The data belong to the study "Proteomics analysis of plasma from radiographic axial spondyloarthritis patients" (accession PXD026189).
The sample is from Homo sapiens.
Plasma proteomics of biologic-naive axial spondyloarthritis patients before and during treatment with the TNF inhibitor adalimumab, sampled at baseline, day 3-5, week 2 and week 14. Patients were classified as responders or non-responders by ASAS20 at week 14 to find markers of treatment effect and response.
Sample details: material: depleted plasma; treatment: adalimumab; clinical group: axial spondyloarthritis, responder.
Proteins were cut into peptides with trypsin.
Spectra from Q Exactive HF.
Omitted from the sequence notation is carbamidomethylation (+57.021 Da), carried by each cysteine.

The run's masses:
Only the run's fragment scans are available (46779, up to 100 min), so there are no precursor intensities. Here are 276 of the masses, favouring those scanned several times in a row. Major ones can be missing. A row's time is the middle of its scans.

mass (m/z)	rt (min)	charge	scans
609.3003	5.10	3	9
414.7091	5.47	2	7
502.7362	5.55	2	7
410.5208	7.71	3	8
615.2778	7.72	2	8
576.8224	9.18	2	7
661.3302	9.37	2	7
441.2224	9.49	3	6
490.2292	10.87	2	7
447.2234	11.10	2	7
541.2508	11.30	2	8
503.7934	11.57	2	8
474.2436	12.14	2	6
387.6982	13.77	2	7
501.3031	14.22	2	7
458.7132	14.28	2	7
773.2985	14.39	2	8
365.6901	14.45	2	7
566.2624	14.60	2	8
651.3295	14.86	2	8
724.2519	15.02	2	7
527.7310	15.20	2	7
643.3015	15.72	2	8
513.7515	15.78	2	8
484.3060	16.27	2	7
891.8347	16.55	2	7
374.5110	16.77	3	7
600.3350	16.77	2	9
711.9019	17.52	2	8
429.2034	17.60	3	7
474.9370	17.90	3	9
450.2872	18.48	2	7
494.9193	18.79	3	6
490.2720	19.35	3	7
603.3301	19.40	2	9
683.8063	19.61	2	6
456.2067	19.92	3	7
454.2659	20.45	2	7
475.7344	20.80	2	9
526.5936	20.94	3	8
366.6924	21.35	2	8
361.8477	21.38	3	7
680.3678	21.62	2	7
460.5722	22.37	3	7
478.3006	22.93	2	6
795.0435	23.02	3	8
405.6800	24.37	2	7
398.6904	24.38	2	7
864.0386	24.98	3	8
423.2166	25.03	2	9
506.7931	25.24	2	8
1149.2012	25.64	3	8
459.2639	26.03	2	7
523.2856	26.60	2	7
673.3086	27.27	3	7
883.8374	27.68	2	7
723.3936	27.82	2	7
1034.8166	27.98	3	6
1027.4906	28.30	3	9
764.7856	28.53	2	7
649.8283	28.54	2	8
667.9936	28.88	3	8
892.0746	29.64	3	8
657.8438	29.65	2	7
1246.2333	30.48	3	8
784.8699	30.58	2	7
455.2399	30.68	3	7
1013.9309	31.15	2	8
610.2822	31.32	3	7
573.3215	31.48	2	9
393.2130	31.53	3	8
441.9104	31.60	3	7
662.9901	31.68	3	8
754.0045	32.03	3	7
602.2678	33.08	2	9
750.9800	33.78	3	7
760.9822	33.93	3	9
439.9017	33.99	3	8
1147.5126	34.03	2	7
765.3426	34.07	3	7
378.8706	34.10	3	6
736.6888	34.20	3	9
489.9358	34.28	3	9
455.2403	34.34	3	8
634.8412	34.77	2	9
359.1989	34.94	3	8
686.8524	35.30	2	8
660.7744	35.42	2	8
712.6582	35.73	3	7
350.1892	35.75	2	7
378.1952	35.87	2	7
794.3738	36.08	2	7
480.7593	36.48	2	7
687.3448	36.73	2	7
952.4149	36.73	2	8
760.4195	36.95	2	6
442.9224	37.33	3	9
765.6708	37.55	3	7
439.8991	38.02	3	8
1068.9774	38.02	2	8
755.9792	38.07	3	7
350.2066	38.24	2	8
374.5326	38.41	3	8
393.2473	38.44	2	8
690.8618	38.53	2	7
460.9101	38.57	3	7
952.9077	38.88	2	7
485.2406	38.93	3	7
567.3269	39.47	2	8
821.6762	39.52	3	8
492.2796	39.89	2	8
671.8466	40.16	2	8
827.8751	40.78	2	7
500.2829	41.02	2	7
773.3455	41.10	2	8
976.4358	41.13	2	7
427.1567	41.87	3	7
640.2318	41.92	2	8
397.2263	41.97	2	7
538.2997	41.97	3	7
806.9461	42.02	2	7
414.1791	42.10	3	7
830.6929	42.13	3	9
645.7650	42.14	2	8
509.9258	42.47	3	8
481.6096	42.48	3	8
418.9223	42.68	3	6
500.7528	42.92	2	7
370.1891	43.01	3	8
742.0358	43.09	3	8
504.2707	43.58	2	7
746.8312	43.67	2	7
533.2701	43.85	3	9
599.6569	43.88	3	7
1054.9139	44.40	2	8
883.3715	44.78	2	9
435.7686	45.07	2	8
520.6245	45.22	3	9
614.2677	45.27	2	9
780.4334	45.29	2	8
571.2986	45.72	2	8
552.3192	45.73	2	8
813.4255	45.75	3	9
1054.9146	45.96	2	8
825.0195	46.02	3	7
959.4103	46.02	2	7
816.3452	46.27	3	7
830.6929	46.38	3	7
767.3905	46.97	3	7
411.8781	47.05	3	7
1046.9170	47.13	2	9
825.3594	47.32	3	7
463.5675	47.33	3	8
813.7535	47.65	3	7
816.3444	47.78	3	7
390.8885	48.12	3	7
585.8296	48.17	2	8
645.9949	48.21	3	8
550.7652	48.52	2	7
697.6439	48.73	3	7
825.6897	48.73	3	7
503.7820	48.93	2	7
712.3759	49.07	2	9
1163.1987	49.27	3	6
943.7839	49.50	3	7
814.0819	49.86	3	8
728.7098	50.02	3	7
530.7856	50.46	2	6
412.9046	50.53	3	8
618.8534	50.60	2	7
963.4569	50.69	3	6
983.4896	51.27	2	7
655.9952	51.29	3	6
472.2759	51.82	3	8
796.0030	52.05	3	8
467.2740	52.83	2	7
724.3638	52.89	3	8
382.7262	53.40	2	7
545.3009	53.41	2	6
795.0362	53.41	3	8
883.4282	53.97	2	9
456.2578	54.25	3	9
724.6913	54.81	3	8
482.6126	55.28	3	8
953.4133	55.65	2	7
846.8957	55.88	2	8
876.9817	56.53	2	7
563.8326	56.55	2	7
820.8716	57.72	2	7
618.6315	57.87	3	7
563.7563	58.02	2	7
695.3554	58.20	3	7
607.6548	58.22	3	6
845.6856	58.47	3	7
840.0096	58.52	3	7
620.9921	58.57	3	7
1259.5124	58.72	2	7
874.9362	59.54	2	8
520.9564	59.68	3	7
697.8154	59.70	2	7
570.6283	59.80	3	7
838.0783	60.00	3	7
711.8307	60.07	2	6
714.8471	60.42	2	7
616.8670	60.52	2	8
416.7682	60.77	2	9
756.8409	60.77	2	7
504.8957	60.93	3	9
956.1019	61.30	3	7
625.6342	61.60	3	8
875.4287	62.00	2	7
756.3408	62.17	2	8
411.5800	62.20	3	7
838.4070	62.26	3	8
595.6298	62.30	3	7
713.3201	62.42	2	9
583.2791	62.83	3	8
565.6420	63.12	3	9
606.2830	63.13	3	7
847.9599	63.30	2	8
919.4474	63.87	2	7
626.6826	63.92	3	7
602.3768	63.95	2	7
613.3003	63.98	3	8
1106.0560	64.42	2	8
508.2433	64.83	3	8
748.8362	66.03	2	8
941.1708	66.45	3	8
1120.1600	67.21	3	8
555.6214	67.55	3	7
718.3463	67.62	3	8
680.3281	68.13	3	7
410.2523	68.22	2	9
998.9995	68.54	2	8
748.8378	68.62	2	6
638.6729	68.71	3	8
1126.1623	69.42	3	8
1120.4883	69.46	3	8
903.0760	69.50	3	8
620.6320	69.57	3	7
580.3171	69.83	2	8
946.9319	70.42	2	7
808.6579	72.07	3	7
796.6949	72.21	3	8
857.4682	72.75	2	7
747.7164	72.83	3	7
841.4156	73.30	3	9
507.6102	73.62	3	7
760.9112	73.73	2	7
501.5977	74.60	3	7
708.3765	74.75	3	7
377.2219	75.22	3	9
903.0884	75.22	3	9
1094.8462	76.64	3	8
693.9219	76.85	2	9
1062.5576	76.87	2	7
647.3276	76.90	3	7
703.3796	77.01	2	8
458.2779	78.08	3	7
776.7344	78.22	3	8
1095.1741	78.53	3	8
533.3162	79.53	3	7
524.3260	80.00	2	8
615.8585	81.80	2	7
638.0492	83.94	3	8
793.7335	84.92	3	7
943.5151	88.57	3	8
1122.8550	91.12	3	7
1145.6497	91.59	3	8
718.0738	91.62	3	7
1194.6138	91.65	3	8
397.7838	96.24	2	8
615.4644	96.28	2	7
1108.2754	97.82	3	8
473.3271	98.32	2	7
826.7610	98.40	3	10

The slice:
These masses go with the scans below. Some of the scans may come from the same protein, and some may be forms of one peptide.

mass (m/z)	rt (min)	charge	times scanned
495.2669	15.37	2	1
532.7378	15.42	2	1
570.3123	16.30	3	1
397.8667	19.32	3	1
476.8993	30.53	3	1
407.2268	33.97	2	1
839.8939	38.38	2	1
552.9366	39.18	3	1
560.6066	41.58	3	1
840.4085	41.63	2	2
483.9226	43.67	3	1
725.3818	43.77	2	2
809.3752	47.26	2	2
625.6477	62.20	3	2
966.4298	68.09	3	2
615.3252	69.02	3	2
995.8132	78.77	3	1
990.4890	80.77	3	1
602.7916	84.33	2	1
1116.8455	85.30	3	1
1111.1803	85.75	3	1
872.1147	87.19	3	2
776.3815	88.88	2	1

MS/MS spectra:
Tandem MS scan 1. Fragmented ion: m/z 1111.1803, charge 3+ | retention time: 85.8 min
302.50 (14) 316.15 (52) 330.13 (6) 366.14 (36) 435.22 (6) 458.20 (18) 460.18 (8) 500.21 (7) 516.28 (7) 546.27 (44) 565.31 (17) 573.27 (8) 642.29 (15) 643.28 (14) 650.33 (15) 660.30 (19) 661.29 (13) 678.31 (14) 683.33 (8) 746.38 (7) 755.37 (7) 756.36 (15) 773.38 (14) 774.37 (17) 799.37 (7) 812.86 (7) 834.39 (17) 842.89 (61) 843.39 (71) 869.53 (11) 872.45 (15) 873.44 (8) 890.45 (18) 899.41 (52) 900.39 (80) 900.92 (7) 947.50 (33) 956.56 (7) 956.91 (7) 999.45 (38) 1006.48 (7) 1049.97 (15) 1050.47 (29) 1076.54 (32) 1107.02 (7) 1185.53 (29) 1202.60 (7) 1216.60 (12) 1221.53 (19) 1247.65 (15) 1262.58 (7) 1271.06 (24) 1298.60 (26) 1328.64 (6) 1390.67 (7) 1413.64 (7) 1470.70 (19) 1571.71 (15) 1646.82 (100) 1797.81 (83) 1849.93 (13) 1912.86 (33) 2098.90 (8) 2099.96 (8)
Fragment assignments:
316.15  b3
330.13  int. VDN[+0.9840]
546.27  y5
660.30  b6-H2O
661.29  b6-NH3
678.31  b6
683.33  y6
773.38  b7-H2O
774.37  b7-NH3
872.45  b8-H2O
873.44  b8-NH3
890.45  b8
899.41  y16++
900.39  y8
956.91  y17++
999.45  y9
1049.97  y19++
1050.47  y19++ isotope
1185.53  y10
1216.60  b11-NH3
1221.53  y22++
1262.58  y23-NH3++
1271.06  y23++
1298.60  y11
1413.64  y12
1571.71  y14
1797.81  y16
1912.86  y17
2098.90  y19
Interpretation: SLDFNTLVDN[+0.9840]ISVDPETGDLWVGCHPNGMK
Est. probability: 85%
Could also be: something unlisted (prob. 15%)
From: Serum paraoxonase/arylesterase 1 (PON1, P27169)

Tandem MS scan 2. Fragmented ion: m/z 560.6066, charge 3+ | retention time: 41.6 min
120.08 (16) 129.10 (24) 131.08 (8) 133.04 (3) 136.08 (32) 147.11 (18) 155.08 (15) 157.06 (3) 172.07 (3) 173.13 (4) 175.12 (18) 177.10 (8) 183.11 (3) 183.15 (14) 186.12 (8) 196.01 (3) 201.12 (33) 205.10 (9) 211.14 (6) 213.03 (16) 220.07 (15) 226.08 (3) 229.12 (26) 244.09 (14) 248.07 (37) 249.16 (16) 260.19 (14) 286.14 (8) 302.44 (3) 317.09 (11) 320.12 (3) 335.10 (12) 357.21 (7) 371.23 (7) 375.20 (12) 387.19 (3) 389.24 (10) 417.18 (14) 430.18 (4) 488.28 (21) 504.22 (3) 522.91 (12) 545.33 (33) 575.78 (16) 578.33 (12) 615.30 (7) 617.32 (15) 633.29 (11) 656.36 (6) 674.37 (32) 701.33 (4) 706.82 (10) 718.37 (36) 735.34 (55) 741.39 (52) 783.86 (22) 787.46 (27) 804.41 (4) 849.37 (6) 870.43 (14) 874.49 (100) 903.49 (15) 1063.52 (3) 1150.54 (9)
Fragment assignments:
120.08  imm(F)
133.04  imm(C(cam))
175.12  y1
183.15  a2
211.14  b2
320.12  int. GFD
375.20  y3
417.18  int. PGFD
488.28  y4
522.91  y14+++
575.78  y10++
617.32  y5
633.29  y11++
706.82  y12++
718.37  y6
735.34  y13++
783.86  y14++
903.49  y8
1063.52  y9
1150.54  y10
Interpretation: LPGFDSCGKTEIAER
Est. probability: 99%
From: Factor VII-activating protease (HABP2, Q14520)

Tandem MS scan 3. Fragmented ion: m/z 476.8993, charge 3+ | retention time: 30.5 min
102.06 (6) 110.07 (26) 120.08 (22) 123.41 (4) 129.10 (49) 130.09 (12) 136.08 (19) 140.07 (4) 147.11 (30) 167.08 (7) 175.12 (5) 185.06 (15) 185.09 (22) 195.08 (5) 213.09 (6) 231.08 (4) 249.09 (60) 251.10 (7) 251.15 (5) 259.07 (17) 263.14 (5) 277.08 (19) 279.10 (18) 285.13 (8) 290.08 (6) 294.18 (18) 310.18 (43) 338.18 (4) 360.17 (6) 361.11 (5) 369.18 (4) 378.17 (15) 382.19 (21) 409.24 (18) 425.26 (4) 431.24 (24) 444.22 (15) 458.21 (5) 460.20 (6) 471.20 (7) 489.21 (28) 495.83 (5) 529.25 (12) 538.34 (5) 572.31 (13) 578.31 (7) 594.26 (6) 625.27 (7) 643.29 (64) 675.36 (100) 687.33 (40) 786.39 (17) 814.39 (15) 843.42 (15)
Fragment assignments:
102.06  imm(E)
129.10  y1-H2O
130.09  y1-NH3
136.08  imm(Y)
147.11  y1
310.18  y2
360.17  b3
361.11  int. ACE
369.18  int. PGVD
378.17  int. VDY
409.24  y3
471.20  b4-H2O
489.21  b4
572.31  y4
625.27  b6-H2O
643.29  b6
687.33  y5
843.42  y7
Interpretation: KACEPGVDYVYK
Est. probability: 99%
From: Complement C3 (C3, P01024)

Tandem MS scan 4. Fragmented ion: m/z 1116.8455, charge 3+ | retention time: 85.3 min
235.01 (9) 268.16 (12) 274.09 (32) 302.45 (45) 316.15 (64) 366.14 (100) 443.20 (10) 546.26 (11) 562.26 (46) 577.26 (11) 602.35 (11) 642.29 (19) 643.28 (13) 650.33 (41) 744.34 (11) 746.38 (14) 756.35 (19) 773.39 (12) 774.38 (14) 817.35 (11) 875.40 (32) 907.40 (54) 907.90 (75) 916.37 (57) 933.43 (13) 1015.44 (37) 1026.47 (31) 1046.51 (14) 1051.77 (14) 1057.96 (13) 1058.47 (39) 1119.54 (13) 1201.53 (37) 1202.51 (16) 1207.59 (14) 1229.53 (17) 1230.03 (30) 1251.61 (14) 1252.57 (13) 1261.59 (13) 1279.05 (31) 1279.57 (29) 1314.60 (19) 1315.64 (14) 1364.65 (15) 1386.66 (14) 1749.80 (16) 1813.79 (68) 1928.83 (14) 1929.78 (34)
Fragment assignments:
316.15  b3
562.26  y5
577.26  b5
773.39  b7-H2O
875.40  y16-CH4SO++
907.40  y16++
907.90  y16++ isotope
916.37  y8
1015.44  y9
1057.96  y19++
1058.47  y19++ isotope
1201.53  y10
1229.53  y22++
1230.03  y22++ isotope
1279.05  y23++
1314.60  y11
1749.80  y16-CH4SO
1813.79  y16
1928.83  y17
Interpretation: SLDFNTLVDN[+0.9840]ISVDPETGDLWVGCHPNGM[+15.9949]K via the M+1 peak
Est. probability: 90%
From: Serum paraoxonase/arylesterase 1 (PON1, P27169)

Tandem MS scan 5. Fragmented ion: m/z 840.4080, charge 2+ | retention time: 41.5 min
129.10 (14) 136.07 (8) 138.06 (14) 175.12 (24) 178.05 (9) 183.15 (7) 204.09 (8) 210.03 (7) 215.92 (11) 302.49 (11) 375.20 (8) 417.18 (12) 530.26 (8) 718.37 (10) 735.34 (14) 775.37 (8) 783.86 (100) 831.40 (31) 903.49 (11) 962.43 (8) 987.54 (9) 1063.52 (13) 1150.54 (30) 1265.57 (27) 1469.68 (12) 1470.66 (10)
Same neutral mass as scan 2, in a different charge state and at about the same time. The peaks in common include that scan's y1, y3, y6, y8, y9, y10, y13++ and y14++.
Fragment assignments:
175.12  y1
183.15  a2
375.20  y3
417.18  int. PGFD
530.26  b5
718.37  y6
735.34  y13++
775.37  y14-NH3++
783.86  y14++
831.40  precursor-H2O++
903.49  y8
962.43  b9
1063.52  y9
1150.54  y10
1265.57  y11
1469.68  y13
Interpretation: LPGFDSCGKTEIAER
Est. probability: 99%
From: Factor VII-activating protease (HABP2, Q14520)

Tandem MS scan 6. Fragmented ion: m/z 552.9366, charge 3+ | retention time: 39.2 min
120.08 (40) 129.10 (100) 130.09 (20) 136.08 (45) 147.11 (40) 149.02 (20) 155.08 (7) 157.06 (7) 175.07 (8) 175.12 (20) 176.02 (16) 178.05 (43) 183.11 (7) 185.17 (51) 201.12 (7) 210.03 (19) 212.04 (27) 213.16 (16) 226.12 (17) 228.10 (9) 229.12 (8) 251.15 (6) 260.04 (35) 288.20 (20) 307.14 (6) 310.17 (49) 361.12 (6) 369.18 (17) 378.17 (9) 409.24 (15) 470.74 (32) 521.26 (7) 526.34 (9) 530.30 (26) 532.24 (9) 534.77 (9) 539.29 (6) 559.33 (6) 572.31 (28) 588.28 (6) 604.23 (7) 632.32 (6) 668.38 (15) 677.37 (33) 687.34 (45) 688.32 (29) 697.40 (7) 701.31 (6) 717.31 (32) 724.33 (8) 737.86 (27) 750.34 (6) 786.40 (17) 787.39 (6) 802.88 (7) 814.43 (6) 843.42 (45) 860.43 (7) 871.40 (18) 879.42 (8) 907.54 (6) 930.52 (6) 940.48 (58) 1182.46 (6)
Compared with scan 3, the neutral mass is about 228.11 Da heavier. The peaks in common include that scan's y1, y2, y3, y4, y5 and y7. Shifted by that mass: scan 3's b3 to 588.28 (b5 here), b4 to 717.31 (b6 here), b6 to 871.40 (b8 here).
Fragment assignments:
129.10  y1-H2O
130.09  y1-NH3
136.08  imm(Y)
147.11  y1
201.12  a2
229.12  b2
310.17  y2
361.12  int. ACE
369.18  int. PGVD
378.17  int. VDY
409.24  y3
470.74  y8++
532.24  int. PGVDY
572.31  y4
588.28  b5
687.34  y5
717.31  b6
786.40  y6
843.42  y7
871.40  b8
940.48  y8
Interpretation: LDKACEPGVDYVYK
Est. probability: 99%
From: Complement C3 (C3, P01024)

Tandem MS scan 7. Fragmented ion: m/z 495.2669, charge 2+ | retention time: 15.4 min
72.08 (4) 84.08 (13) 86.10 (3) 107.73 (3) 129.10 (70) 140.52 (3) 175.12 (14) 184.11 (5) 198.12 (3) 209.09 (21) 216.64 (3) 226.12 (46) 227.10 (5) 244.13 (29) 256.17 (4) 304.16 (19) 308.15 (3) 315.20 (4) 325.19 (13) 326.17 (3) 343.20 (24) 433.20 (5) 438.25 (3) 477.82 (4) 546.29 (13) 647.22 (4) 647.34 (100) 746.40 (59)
Fragment assignments:
72.08  imm(V)
84.08  imm(K-NH3)
86.10  imm(L/I)
175.12  y1
226.12  b2-H2O
227.10  b2-NH3
244.13  b2
304.16  y2
315.20  a3
325.19  b3-H2O
326.17  b3-NH3
343.20  b3
433.20  y3
546.29  y4
647.34  y5
746.40  y6
Interpretation: DKVTLEER
Est. probability: 99%
From: Complement C3 (C3, P01024)

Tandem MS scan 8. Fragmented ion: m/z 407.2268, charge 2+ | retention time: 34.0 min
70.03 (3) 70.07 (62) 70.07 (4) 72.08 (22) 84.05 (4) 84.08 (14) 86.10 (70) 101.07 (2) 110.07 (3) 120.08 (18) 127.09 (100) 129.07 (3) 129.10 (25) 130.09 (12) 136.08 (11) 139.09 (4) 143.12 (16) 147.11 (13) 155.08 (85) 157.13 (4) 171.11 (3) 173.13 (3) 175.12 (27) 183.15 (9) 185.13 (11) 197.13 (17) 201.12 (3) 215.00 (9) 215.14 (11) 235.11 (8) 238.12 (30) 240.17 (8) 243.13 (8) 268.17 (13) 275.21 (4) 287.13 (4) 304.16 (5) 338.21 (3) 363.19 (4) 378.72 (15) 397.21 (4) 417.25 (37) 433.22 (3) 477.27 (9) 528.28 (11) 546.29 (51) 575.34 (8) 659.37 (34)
Fragment assignments:
70.07  imm(P)
84.05  imm(E-H2O)
86.10  imm(L/I)
127.09  a2
155.08  b2
175.12  y1
215.14  int. LQ[+0.9840]-CO
240.17  a3
243.13  int. LQ[+0.9840]
268.17  b3
287.13  y2-NH3
304.16  y2
378.72  y6++
397.21  b4
417.25  y3
528.28  y4-H2O
546.29  y4
659.37  y5
Interpretation: GPLQ[+0.9840]LER
Est. probability: 99%
From: Leucine-rich alpha-2-glycoprotein (LRG1, P02750)

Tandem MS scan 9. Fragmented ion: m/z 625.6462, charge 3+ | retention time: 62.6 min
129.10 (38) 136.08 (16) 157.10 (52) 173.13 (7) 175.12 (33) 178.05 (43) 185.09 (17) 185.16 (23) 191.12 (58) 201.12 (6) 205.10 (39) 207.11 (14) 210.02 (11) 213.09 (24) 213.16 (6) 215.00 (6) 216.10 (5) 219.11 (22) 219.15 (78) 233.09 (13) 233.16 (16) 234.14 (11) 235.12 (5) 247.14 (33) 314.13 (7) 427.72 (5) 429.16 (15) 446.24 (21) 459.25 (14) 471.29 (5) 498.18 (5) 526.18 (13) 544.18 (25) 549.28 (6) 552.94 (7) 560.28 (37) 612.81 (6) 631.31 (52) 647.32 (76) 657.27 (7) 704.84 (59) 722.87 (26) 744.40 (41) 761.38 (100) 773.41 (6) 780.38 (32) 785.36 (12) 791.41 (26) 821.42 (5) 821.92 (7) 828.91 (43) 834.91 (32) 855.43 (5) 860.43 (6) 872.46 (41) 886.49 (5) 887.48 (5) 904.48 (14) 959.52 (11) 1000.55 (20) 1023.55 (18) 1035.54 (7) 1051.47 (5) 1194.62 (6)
Fragment assignments:
175.12  y1
191.12  a2
219.11  b2
314.13  int. PDT
427.72  y8-H2O++
429.16  int. PDTD
446.24  y4
544.18  int. PDTDD
552.94  y15+++
560.28  y5
631.31  y6
657.27  int. PDTDDL
722.87  y13++
744.40  y7
780.38  y14++
828.91  y15++
855.43  y8-NH3
872.46  y8
1000.55  y9
Interpretation: FAPDTDDLKQLANGVDR
Est. probability: 99%
From: Complement C3 (C3, P01024)

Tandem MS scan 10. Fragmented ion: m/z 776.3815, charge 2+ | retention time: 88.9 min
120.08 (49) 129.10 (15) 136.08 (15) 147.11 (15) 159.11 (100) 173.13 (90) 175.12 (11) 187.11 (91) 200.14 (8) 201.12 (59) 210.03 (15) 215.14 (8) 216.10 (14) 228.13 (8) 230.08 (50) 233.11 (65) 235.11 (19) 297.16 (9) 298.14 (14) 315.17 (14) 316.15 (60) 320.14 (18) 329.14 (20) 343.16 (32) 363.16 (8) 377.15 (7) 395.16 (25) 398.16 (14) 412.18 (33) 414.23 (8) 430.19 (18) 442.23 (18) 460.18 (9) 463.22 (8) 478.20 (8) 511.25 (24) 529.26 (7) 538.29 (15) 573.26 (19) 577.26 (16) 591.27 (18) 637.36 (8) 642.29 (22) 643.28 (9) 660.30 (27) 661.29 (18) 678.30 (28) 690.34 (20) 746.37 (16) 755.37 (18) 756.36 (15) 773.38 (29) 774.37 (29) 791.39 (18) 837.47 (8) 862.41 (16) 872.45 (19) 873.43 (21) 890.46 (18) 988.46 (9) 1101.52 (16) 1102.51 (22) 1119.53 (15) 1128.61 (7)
Against scan 1, the neutral mass is about 1779.77 Da lighter. Recurring here: that scan's b3, b6 and b8.
Fragment assignments:
120.08  imm(F)
159.11  int. SV-CO
173.13  a2
187.11  int. SV
200.14  int. NI-CO
201.12  b2
215.14  int. TL
216.10  int. NT
228.13  int. NI
230.08  int. DN
233.11  y2
297.16  int. NIS-H2O
298.14  b3-H2O
315.17  int. NIS
316.15  b3
320.14  y3
329.14  int. VDN
343.16  int. DNI
363.16  int. FNT
377.15  int. DFN
414.23  int. NISV
430.19  int. DNIS
442.23  int. LVDN
463.22  b4
529.26  y5-H2O
577.26  b5
660.30  b6-H2O
661.29  b6-NH3
678.30  b6
773.38  b7-H2O
774.37  b7-NH3
791.39  b7
872.45  b8-H2O
873.43  b8-NH3
890.46  b8
988.46  b9-NH3
1101.52  b10-H2O
1102.51  b10-NH3
1119.53  b10
Interpretation: SLDFNTLVDNISVD
Est. probability: 99%
From: Serum paraoxonase/arylesterase 1 (PON1, P27169)

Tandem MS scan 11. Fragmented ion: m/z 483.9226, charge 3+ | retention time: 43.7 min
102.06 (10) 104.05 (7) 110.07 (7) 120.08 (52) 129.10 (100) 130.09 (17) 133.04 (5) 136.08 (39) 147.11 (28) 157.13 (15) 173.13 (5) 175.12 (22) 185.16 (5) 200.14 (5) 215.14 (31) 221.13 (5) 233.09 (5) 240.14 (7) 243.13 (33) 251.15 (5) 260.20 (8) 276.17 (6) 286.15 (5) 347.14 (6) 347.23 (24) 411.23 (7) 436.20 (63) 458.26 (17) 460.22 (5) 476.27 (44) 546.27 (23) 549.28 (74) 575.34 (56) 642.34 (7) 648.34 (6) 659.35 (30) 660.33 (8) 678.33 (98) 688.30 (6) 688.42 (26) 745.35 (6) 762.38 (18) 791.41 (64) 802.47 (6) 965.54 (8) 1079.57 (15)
Fragment assignments:
102.06  imm(E)
104.05  imm(M)
133.04  imm(C(cam))
175.12  y1
200.14  b2
276.17  y2
347.14  int. NTM
436.20  y3
460.22  int. NTMI
546.27  b5
549.28  y4
642.34  b6-NH3
659.35  b6
678.33  y5
791.41  y6
Interpretation: AKNTMILEICTR
Est. probability: 99%
From: Complement C3 (C3, P01024)

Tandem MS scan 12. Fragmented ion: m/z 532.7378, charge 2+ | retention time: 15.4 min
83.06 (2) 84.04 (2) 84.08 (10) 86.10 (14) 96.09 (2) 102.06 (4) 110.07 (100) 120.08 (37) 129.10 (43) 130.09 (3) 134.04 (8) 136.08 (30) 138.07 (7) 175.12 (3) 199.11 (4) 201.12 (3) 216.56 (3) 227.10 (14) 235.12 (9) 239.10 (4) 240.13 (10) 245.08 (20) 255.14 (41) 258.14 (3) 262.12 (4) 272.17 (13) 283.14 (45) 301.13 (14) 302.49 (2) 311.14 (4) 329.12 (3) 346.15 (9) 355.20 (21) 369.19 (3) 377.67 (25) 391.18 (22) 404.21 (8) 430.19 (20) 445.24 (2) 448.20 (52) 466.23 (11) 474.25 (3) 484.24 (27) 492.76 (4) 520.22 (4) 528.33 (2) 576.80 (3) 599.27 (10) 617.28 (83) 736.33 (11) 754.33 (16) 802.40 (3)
Fragment assignments:
84.04  imm(E-H2O)
84.08  imm(K-NH3)
102.06  imm(E)
110.07  imm(H)
120.08  imm(F)
134.04  y1
136.08  imm(Y)
199.11  int. PE-CO
227.10  int. PE
235.12  int. HP
240.13  int. EK-H2O
245.08  y2-H2O
258.14  int. EK
283.14  a2
301.13  int. YH
311.14  b2
355.20  int. PEK
377.67  y6++
391.18  y3
430.19  b3-H2O
448.20  b3
484.24  int. PEKE
520.22  y4
599.27  y5-H2O
617.28  y5
736.33  y6-H2O
754.33  y6
Interpretation: FYHPEKED
Est. probability: 99%
From: Complement C3 (C3, P01024)

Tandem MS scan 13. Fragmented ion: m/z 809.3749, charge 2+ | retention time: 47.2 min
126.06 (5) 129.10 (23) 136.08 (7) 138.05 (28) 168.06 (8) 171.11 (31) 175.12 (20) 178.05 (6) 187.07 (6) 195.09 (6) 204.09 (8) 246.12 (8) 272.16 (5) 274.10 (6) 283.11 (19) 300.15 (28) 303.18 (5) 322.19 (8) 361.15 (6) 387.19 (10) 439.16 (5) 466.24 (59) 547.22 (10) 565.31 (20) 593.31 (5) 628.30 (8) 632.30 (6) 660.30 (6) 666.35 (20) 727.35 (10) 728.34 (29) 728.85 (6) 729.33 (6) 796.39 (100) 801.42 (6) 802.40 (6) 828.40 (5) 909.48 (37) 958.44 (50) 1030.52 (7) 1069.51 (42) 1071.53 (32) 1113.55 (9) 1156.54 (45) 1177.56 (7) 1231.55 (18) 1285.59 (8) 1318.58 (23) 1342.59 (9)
Fragment assignments:
175.12  y1
187.07  b2
272.16  a3
300.15  b3
387.19  b4
632.30  a6
660.30  b6
958.44  y8
1231.55  y10
1318.58  y11
Interpretation: Q[+0.9840]GISWSPEEIEDAR
Est. probability: 55%
Could also be: something unlisted (prob. 45%)
From: Zinc fingers and homeoboxes protein 3 (ZHX3, Q9H4I2), if the peptide is right

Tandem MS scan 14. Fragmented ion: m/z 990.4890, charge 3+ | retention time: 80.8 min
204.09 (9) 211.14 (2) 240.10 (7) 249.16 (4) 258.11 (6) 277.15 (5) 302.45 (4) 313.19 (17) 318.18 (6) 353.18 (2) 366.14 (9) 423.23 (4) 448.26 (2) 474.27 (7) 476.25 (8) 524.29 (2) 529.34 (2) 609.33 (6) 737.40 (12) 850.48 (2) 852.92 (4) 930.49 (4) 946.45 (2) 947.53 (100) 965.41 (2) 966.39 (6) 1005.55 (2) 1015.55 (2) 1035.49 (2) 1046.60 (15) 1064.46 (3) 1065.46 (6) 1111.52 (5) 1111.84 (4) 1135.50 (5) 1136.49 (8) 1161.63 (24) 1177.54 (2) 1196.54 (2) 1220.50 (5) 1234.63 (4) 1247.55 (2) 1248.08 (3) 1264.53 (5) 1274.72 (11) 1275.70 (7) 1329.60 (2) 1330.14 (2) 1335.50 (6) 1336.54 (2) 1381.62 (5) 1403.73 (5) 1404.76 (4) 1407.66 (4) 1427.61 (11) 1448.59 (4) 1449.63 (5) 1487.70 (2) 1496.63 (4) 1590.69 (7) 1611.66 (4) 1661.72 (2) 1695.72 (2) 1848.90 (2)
Fragment assignments:
211.14  int. PI
249.16  int. LY-CO
277.15  int. LY
313.19  b3
423.23  y3
448.26  a4
474.27  y8++
476.25  b4
609.33  y5
737.40  y6
850.48  y7
930.49  y8-NH3
947.53  y8
1046.60  y9
1161.63  y10
1274.72  y11
1381.62  b11
1403.73  y12
1695.72  b14
1848.90  y16
Interpretation: AQLYIDCEKMENAELDVPIQSVFTR
Est. probability: 99%
From: Thrombospondin-1 (THBS1, P07996)

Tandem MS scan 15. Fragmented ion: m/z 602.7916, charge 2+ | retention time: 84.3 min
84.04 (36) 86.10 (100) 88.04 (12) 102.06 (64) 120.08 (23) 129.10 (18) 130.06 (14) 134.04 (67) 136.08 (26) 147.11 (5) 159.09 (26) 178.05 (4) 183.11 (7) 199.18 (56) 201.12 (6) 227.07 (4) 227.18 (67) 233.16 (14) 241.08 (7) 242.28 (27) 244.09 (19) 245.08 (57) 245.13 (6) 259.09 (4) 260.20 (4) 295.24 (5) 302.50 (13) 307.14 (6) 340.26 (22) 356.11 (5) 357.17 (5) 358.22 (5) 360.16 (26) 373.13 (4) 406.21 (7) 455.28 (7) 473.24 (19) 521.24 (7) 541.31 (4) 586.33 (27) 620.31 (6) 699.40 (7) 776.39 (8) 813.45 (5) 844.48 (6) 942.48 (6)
Fragment assignments:
84.04  imm(E-H2O)
86.10  imm(L/I)
88.04  imm(D)
102.06  imm(E)
134.04  y1
199.18  a2
227.18  b2
241.08  int. EE-H2O
244.09  int. NE
245.08  y2-H2O
245.13  int. LM
259.09  int. EE
340.26  b3
357.17  int. LNE
358.22  int. LLM
360.16  int. LMD
373.13  int. NEE
473.24  int. LLMD
586.33  b5
699.40  b6
813.45  b7
942.48  b8
Interpretation: ILLMDLNEED
Est. probability: 99%
From: Serum paraoxonase/arylesterase 1 (PON1, P27169)

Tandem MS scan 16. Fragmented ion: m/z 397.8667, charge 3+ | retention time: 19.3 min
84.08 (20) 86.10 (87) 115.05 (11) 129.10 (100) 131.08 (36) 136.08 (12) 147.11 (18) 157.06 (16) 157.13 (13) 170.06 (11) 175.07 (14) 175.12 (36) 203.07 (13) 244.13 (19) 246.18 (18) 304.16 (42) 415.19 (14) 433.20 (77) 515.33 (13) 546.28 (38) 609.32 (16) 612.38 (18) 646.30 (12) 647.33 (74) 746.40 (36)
Compared with scan 7, the neutral mass is about 202.06 Da heavier. The peaks in common include scan 7's y1, y2, y3, y4, y5 and y6.
Fragment assignments:
84.08  imm(K-NH3)
86.10  imm(L/I)
175.07  a2
175.12  y1
203.07  b2
244.13  int. DK
304.16  y2
415.19  y3-H2O
433.20  y3
546.28  y4
646.30  b6
647.33  y5
746.40  y6
Interpretation: SDDKVTLEER
Est. probability: 99%
From: Complement C3 (C3, P01024)

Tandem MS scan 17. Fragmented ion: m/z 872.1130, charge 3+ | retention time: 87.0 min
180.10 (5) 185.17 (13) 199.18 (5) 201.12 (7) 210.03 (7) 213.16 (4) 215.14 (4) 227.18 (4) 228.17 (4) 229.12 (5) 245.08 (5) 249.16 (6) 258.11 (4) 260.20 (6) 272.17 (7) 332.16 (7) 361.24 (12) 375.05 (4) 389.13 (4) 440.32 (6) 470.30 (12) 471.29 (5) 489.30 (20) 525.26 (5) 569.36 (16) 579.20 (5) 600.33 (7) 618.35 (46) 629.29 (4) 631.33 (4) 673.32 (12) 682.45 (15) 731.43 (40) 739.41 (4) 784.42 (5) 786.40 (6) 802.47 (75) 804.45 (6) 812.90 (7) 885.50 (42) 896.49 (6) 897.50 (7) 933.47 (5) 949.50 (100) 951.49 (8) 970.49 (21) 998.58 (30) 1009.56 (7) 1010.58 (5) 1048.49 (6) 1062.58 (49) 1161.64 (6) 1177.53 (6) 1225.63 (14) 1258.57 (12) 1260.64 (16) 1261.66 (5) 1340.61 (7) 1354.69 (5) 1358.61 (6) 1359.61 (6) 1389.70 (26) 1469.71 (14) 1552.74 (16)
Fragment assignments:
185.17  a2
201.12  int. LS
213.16  b2
215.14  int. TI
228.17  int. VK
229.12  int. VQ[+0.9840]
245.08  int. DE
258.11  int. EQ
260.20  y2
332.16  int. IM[+15.9949]A
361.24  y3
440.32  b4
470.30  int. KVQ[+0.9840]L
471.29  y4-H2O
489.30  y4
569.36  b5
600.33  y5-H2O
618.35  y5
682.45  b6
731.43  y6
802.47  y7
885.50  y8-CH4SO
949.50  y8
998.58  y9-CH4SO
1062.58  y9
1225.63  y10
1260.64  b11
1354.69  y11
1389.70  b12
1469.71  y12
1552.74  b13
Interpretation: LVKVQ[+0.9840]LSNDFDEYIM[+15.9949]AIEQTIK
Est. probability: 99%
From: Complement C3 (C3, P01024)

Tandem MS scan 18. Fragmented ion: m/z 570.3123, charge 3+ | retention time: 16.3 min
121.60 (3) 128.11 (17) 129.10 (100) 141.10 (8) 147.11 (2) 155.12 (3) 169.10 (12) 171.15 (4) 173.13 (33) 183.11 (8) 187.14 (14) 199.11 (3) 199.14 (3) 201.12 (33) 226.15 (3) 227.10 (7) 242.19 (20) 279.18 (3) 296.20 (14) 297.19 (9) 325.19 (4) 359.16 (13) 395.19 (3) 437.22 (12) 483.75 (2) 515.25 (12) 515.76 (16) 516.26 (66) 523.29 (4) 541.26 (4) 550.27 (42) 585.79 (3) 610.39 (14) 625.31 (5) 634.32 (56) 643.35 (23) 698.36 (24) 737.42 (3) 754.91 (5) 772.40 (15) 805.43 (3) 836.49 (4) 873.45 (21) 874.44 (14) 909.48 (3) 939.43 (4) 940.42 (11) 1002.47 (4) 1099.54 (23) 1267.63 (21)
Fragment assignments:
141.10  int. PA-CO
169.10  int. PA
173.13  a2
183.11  b2-H2O
199.11  int. PE-CO
201.12  b2
226.15  int. KP
227.10  int. PE
242.19  int. IK
296.20  b3-H2O
297.19  int. KPA
359.16  y3
395.19  int. PAPE
437.22  y7++
515.25  y4
541.26  y9-H2O++
550.27  y9++
585.79  y10++
610.39  b6
625.31  y11-H2O++
634.32  y11++
643.35  y5
698.36  y12++
754.91  y13++
772.40  y6
805.43  y14++
836.49  b8
873.45  y7
1002.47  y8
1099.54  y9
1267.63  y11
Interpretation: VTIKPAPETEKRPQD
Est. probability: 99%
From: Complement C3 (C3, P01024)

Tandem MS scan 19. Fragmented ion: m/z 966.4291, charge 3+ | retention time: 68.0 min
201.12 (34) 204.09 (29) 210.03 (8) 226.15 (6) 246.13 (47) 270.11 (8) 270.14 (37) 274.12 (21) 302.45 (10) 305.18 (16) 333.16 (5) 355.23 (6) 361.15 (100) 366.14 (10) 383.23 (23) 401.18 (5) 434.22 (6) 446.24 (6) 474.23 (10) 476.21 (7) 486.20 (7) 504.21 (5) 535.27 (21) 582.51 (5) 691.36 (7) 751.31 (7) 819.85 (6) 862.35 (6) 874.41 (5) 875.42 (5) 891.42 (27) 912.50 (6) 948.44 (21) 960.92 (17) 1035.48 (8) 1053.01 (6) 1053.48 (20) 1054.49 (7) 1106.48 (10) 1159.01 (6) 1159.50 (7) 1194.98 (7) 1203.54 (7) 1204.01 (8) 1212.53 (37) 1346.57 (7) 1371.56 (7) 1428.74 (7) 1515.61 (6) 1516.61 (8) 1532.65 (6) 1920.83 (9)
Fragment assignments:
201.12  b2
246.13  int. CL-CO
274.12  int. CL
305.18  y3
333.16  a3
361.15  b3
434.22  y4
446.24  a4
474.23  b4
476.21  int. ISGW[+31.9898]
486.20  int. CLPD
504.21  int. PDGSF
535.27  y5
691.36  y7
891.42  y8-H2O
948.44  y9-H2O
960.92  y18++
1035.48  y10-H2O
1053.48  y10
1106.48  y21++
1204.01  y23-NH3++
1212.53  y23++
1920.83  y18
Interpretation: TVCLPDGSFPSGSECHISGW[+31.9898]GVTETGK
Est. probability: 40%
Could also be: something unlisted (prob. 60%)
From: Factor VII-activating protease (HABP2, Q14520), if the peptide is right

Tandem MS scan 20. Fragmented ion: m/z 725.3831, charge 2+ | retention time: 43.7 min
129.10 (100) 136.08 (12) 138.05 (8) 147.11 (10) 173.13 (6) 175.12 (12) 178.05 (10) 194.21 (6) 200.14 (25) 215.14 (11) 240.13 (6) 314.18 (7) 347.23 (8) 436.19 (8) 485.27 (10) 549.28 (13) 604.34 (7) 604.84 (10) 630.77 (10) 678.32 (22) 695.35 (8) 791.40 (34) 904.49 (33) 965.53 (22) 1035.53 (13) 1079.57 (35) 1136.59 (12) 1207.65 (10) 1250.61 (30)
The same neutral mass as scan 11, at another charge and at about the same time. The peaks in common include that scan's b2, y1, y3, y4, y5 and y6.
Fragment assignments:
175.12  y1
200.14  b2
314.18  b3
436.19  y3
549.28  y4
678.32  y5
791.40  y6
904.49  y7
1035.53  y8
1136.59  y9
1250.61  y10
Interpretation: AKNTMILEICTR
Est. probability: 99%
From: Complement C3 (C3, P01024)

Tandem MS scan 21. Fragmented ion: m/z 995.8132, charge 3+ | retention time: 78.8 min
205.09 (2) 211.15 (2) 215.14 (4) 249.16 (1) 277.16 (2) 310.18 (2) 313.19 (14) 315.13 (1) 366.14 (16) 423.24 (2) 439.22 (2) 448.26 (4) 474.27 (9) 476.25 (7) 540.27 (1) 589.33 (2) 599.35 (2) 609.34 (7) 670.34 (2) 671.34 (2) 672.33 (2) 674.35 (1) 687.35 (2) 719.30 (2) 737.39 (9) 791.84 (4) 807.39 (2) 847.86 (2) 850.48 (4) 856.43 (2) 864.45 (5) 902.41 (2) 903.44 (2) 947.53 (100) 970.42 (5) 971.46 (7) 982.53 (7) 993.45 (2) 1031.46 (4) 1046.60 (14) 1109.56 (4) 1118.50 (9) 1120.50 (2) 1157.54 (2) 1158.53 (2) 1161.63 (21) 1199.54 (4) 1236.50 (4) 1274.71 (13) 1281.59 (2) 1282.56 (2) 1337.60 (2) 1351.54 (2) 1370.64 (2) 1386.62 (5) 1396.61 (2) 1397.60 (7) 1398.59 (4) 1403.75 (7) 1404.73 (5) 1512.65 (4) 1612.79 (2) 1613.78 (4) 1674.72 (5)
Against scan 14, this peptide measures about 15.97 Da heavier. Shared peaks include that scan's y6, y7, y8, y8++, y9, y10, y11 and y12. Moved by the same mass: scan 14's b11 to 1397.60.
Fragment assignments:
211.15  int. PI
249.16  int. LY-CO
277.16  int. LY
313.19  b3
315.13  int. ENA
423.24  y3
448.26  a4
474.27  y8++
476.25  b4
589.33  b5
609.34  y5
737.39  y6
791.84  b13++
847.86  b14-NH3++
850.48  y7
947.53  y8
970.42  b16++
1046.60  y9
1161.63  y10
1274.71  y11
1397.60  b11
1403.75  y12
Interpretation: AQLYIDCEKM[+15.9949]ENAELDVPIQSVFTR
Est. probability: 99%
From: Thrombospondin-1 (THBS1, P07996)

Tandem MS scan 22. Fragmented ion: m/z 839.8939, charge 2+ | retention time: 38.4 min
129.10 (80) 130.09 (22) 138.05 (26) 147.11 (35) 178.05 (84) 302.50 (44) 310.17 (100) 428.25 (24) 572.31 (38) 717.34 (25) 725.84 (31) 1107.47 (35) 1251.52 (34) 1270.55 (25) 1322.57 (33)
Compared with scan 6, this peptide measures about 21.99 Da heavier. Shared peaks include that scan's y1, y2 and y4.
Fragment assignments:
129.10  y1-H2O
130.09  y1-NH3
147.11  y1
310.17  y2
428.25  b4
572.31  y4
717.34  b6
725.84  y12++
1107.47  b10
1251.52  y10
1270.55  b11
1322.57  y11
Interpretation: LDKACEPGVDYVYK plus a sodium ion in place of a proton (+21.982 Da), site not determined
Est. probability: 90%
From: Complement C3 (C3, P01024)

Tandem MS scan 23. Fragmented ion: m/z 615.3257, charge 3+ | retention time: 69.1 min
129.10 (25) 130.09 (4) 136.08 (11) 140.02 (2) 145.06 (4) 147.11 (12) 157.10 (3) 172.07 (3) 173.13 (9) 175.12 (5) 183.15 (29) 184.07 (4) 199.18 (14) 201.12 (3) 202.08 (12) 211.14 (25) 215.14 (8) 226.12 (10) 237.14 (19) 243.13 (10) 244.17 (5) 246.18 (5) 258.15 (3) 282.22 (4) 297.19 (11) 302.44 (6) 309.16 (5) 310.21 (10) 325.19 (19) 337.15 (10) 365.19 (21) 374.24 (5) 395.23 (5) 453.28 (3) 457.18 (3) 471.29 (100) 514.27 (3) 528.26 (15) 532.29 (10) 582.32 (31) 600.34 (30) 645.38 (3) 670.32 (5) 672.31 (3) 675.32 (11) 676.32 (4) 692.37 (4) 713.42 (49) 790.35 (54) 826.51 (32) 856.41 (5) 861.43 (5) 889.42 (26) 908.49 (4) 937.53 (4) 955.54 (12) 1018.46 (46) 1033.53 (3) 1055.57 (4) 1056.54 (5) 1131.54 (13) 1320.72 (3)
Fragment assignments:
129.10  y1-H2O
130.09  y1-NH3
136.08  imm(Y)
147.11  y1
215.14  int. EL-CO
226.12  int. PGA
237.14  b2
243.13  int. EL
246.18  y2
325.19  int. PGAV
365.19  b3
374.24  y4
471.29  y5
528.26  b4
600.34  y6
675.32  b5
713.42  y7
790.35  b6
826.51  y8
861.43  a7
889.42  b7
937.53  y9-H2O
955.54  y9
1018.46  b8
1131.54  b9
Interpretation: VHQYFN[+0.9840]VELIQ[+0.9840]PGAVK
Est. probability: 98%
From: Complement C3 (C3, P01024)

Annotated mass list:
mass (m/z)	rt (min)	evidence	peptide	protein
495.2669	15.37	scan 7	DKVTLEER	C3
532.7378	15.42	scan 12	FYHPEKED	C3
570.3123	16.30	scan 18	VTIKPAPETEKRPQD	C3
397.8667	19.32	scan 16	SDDKVTLEER	C3
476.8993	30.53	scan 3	KACEPGVDYVYK	C3
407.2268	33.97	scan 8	GPLQ[+0.9840]LER	LRG1
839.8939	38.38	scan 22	LDKACEPGVDYVYK with a sodium ion in place of a proton (+21.982 Da) (unlocalised)	C3
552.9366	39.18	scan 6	LDKACEPGVDYVYK	C3
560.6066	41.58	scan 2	LPGFDSCGKTEIAER	HABP2
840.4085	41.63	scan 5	LPGFDSCGKTEIAER	HABP2
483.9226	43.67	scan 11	AKNTMILEICTR	C3
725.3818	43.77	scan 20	AKNTMILEICTR	C3
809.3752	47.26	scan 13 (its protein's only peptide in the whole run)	Q[+0.9840]GISWSPEEIEDAR (uncertain)	ZHX3, if the peptide is right (rests on one peptide)
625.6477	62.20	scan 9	FAPDTDDLKQLANGVDR	C3
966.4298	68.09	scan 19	TVCLPDGSFPSGSECHISGW[+31.9898]GVTETGK (only a guess)	HABP2, if the peptide is right
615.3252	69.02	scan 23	VHQYFN[+0.9840]VELIQ[+0.9840]PGAVK	C3
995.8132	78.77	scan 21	AQLYIDCEKM[+15.9949]ENAELDVPIQSVFTR	THBS1
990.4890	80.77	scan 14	AQLYIDCEKMENAELDVPIQSVFTR	THBS1
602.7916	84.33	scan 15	ILLMDLNEED	PON1
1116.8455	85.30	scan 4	SLDFNTLVDN[+0.9840]ISVDPETGDLWVGCHPNGM[+15.9949]K via the M+1 peak	PON1
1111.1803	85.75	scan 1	SLDFNTLVDN[+0.9840]ISVDPETGDLWVGCHPNGMK	PON1
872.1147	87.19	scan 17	LVKVQ[+0.9840]LSNDFDEYIM[+15.9949]AIEQTIK	C3
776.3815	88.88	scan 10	SLDFNTLVDNISVD	PON1

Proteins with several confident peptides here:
- Scans 1, 4, 10 and 15: 3 peptides of Serum paraoxonase/arylesterase 1 (PON1, P27169). These scans cover residues 85-94 and 261-290 of its 355 residues.
- Scans 3, 6, 7, 9, 11, 12, 16, 17, 18, 20, 22 and 23: 10 peptides of Complement C3 (C3, P01024). These scans cover residues 1365-1391, 1411-1427, 1463-1478, 1492-1499, 1523-1546 and 1549-1570 of its 1663 residues.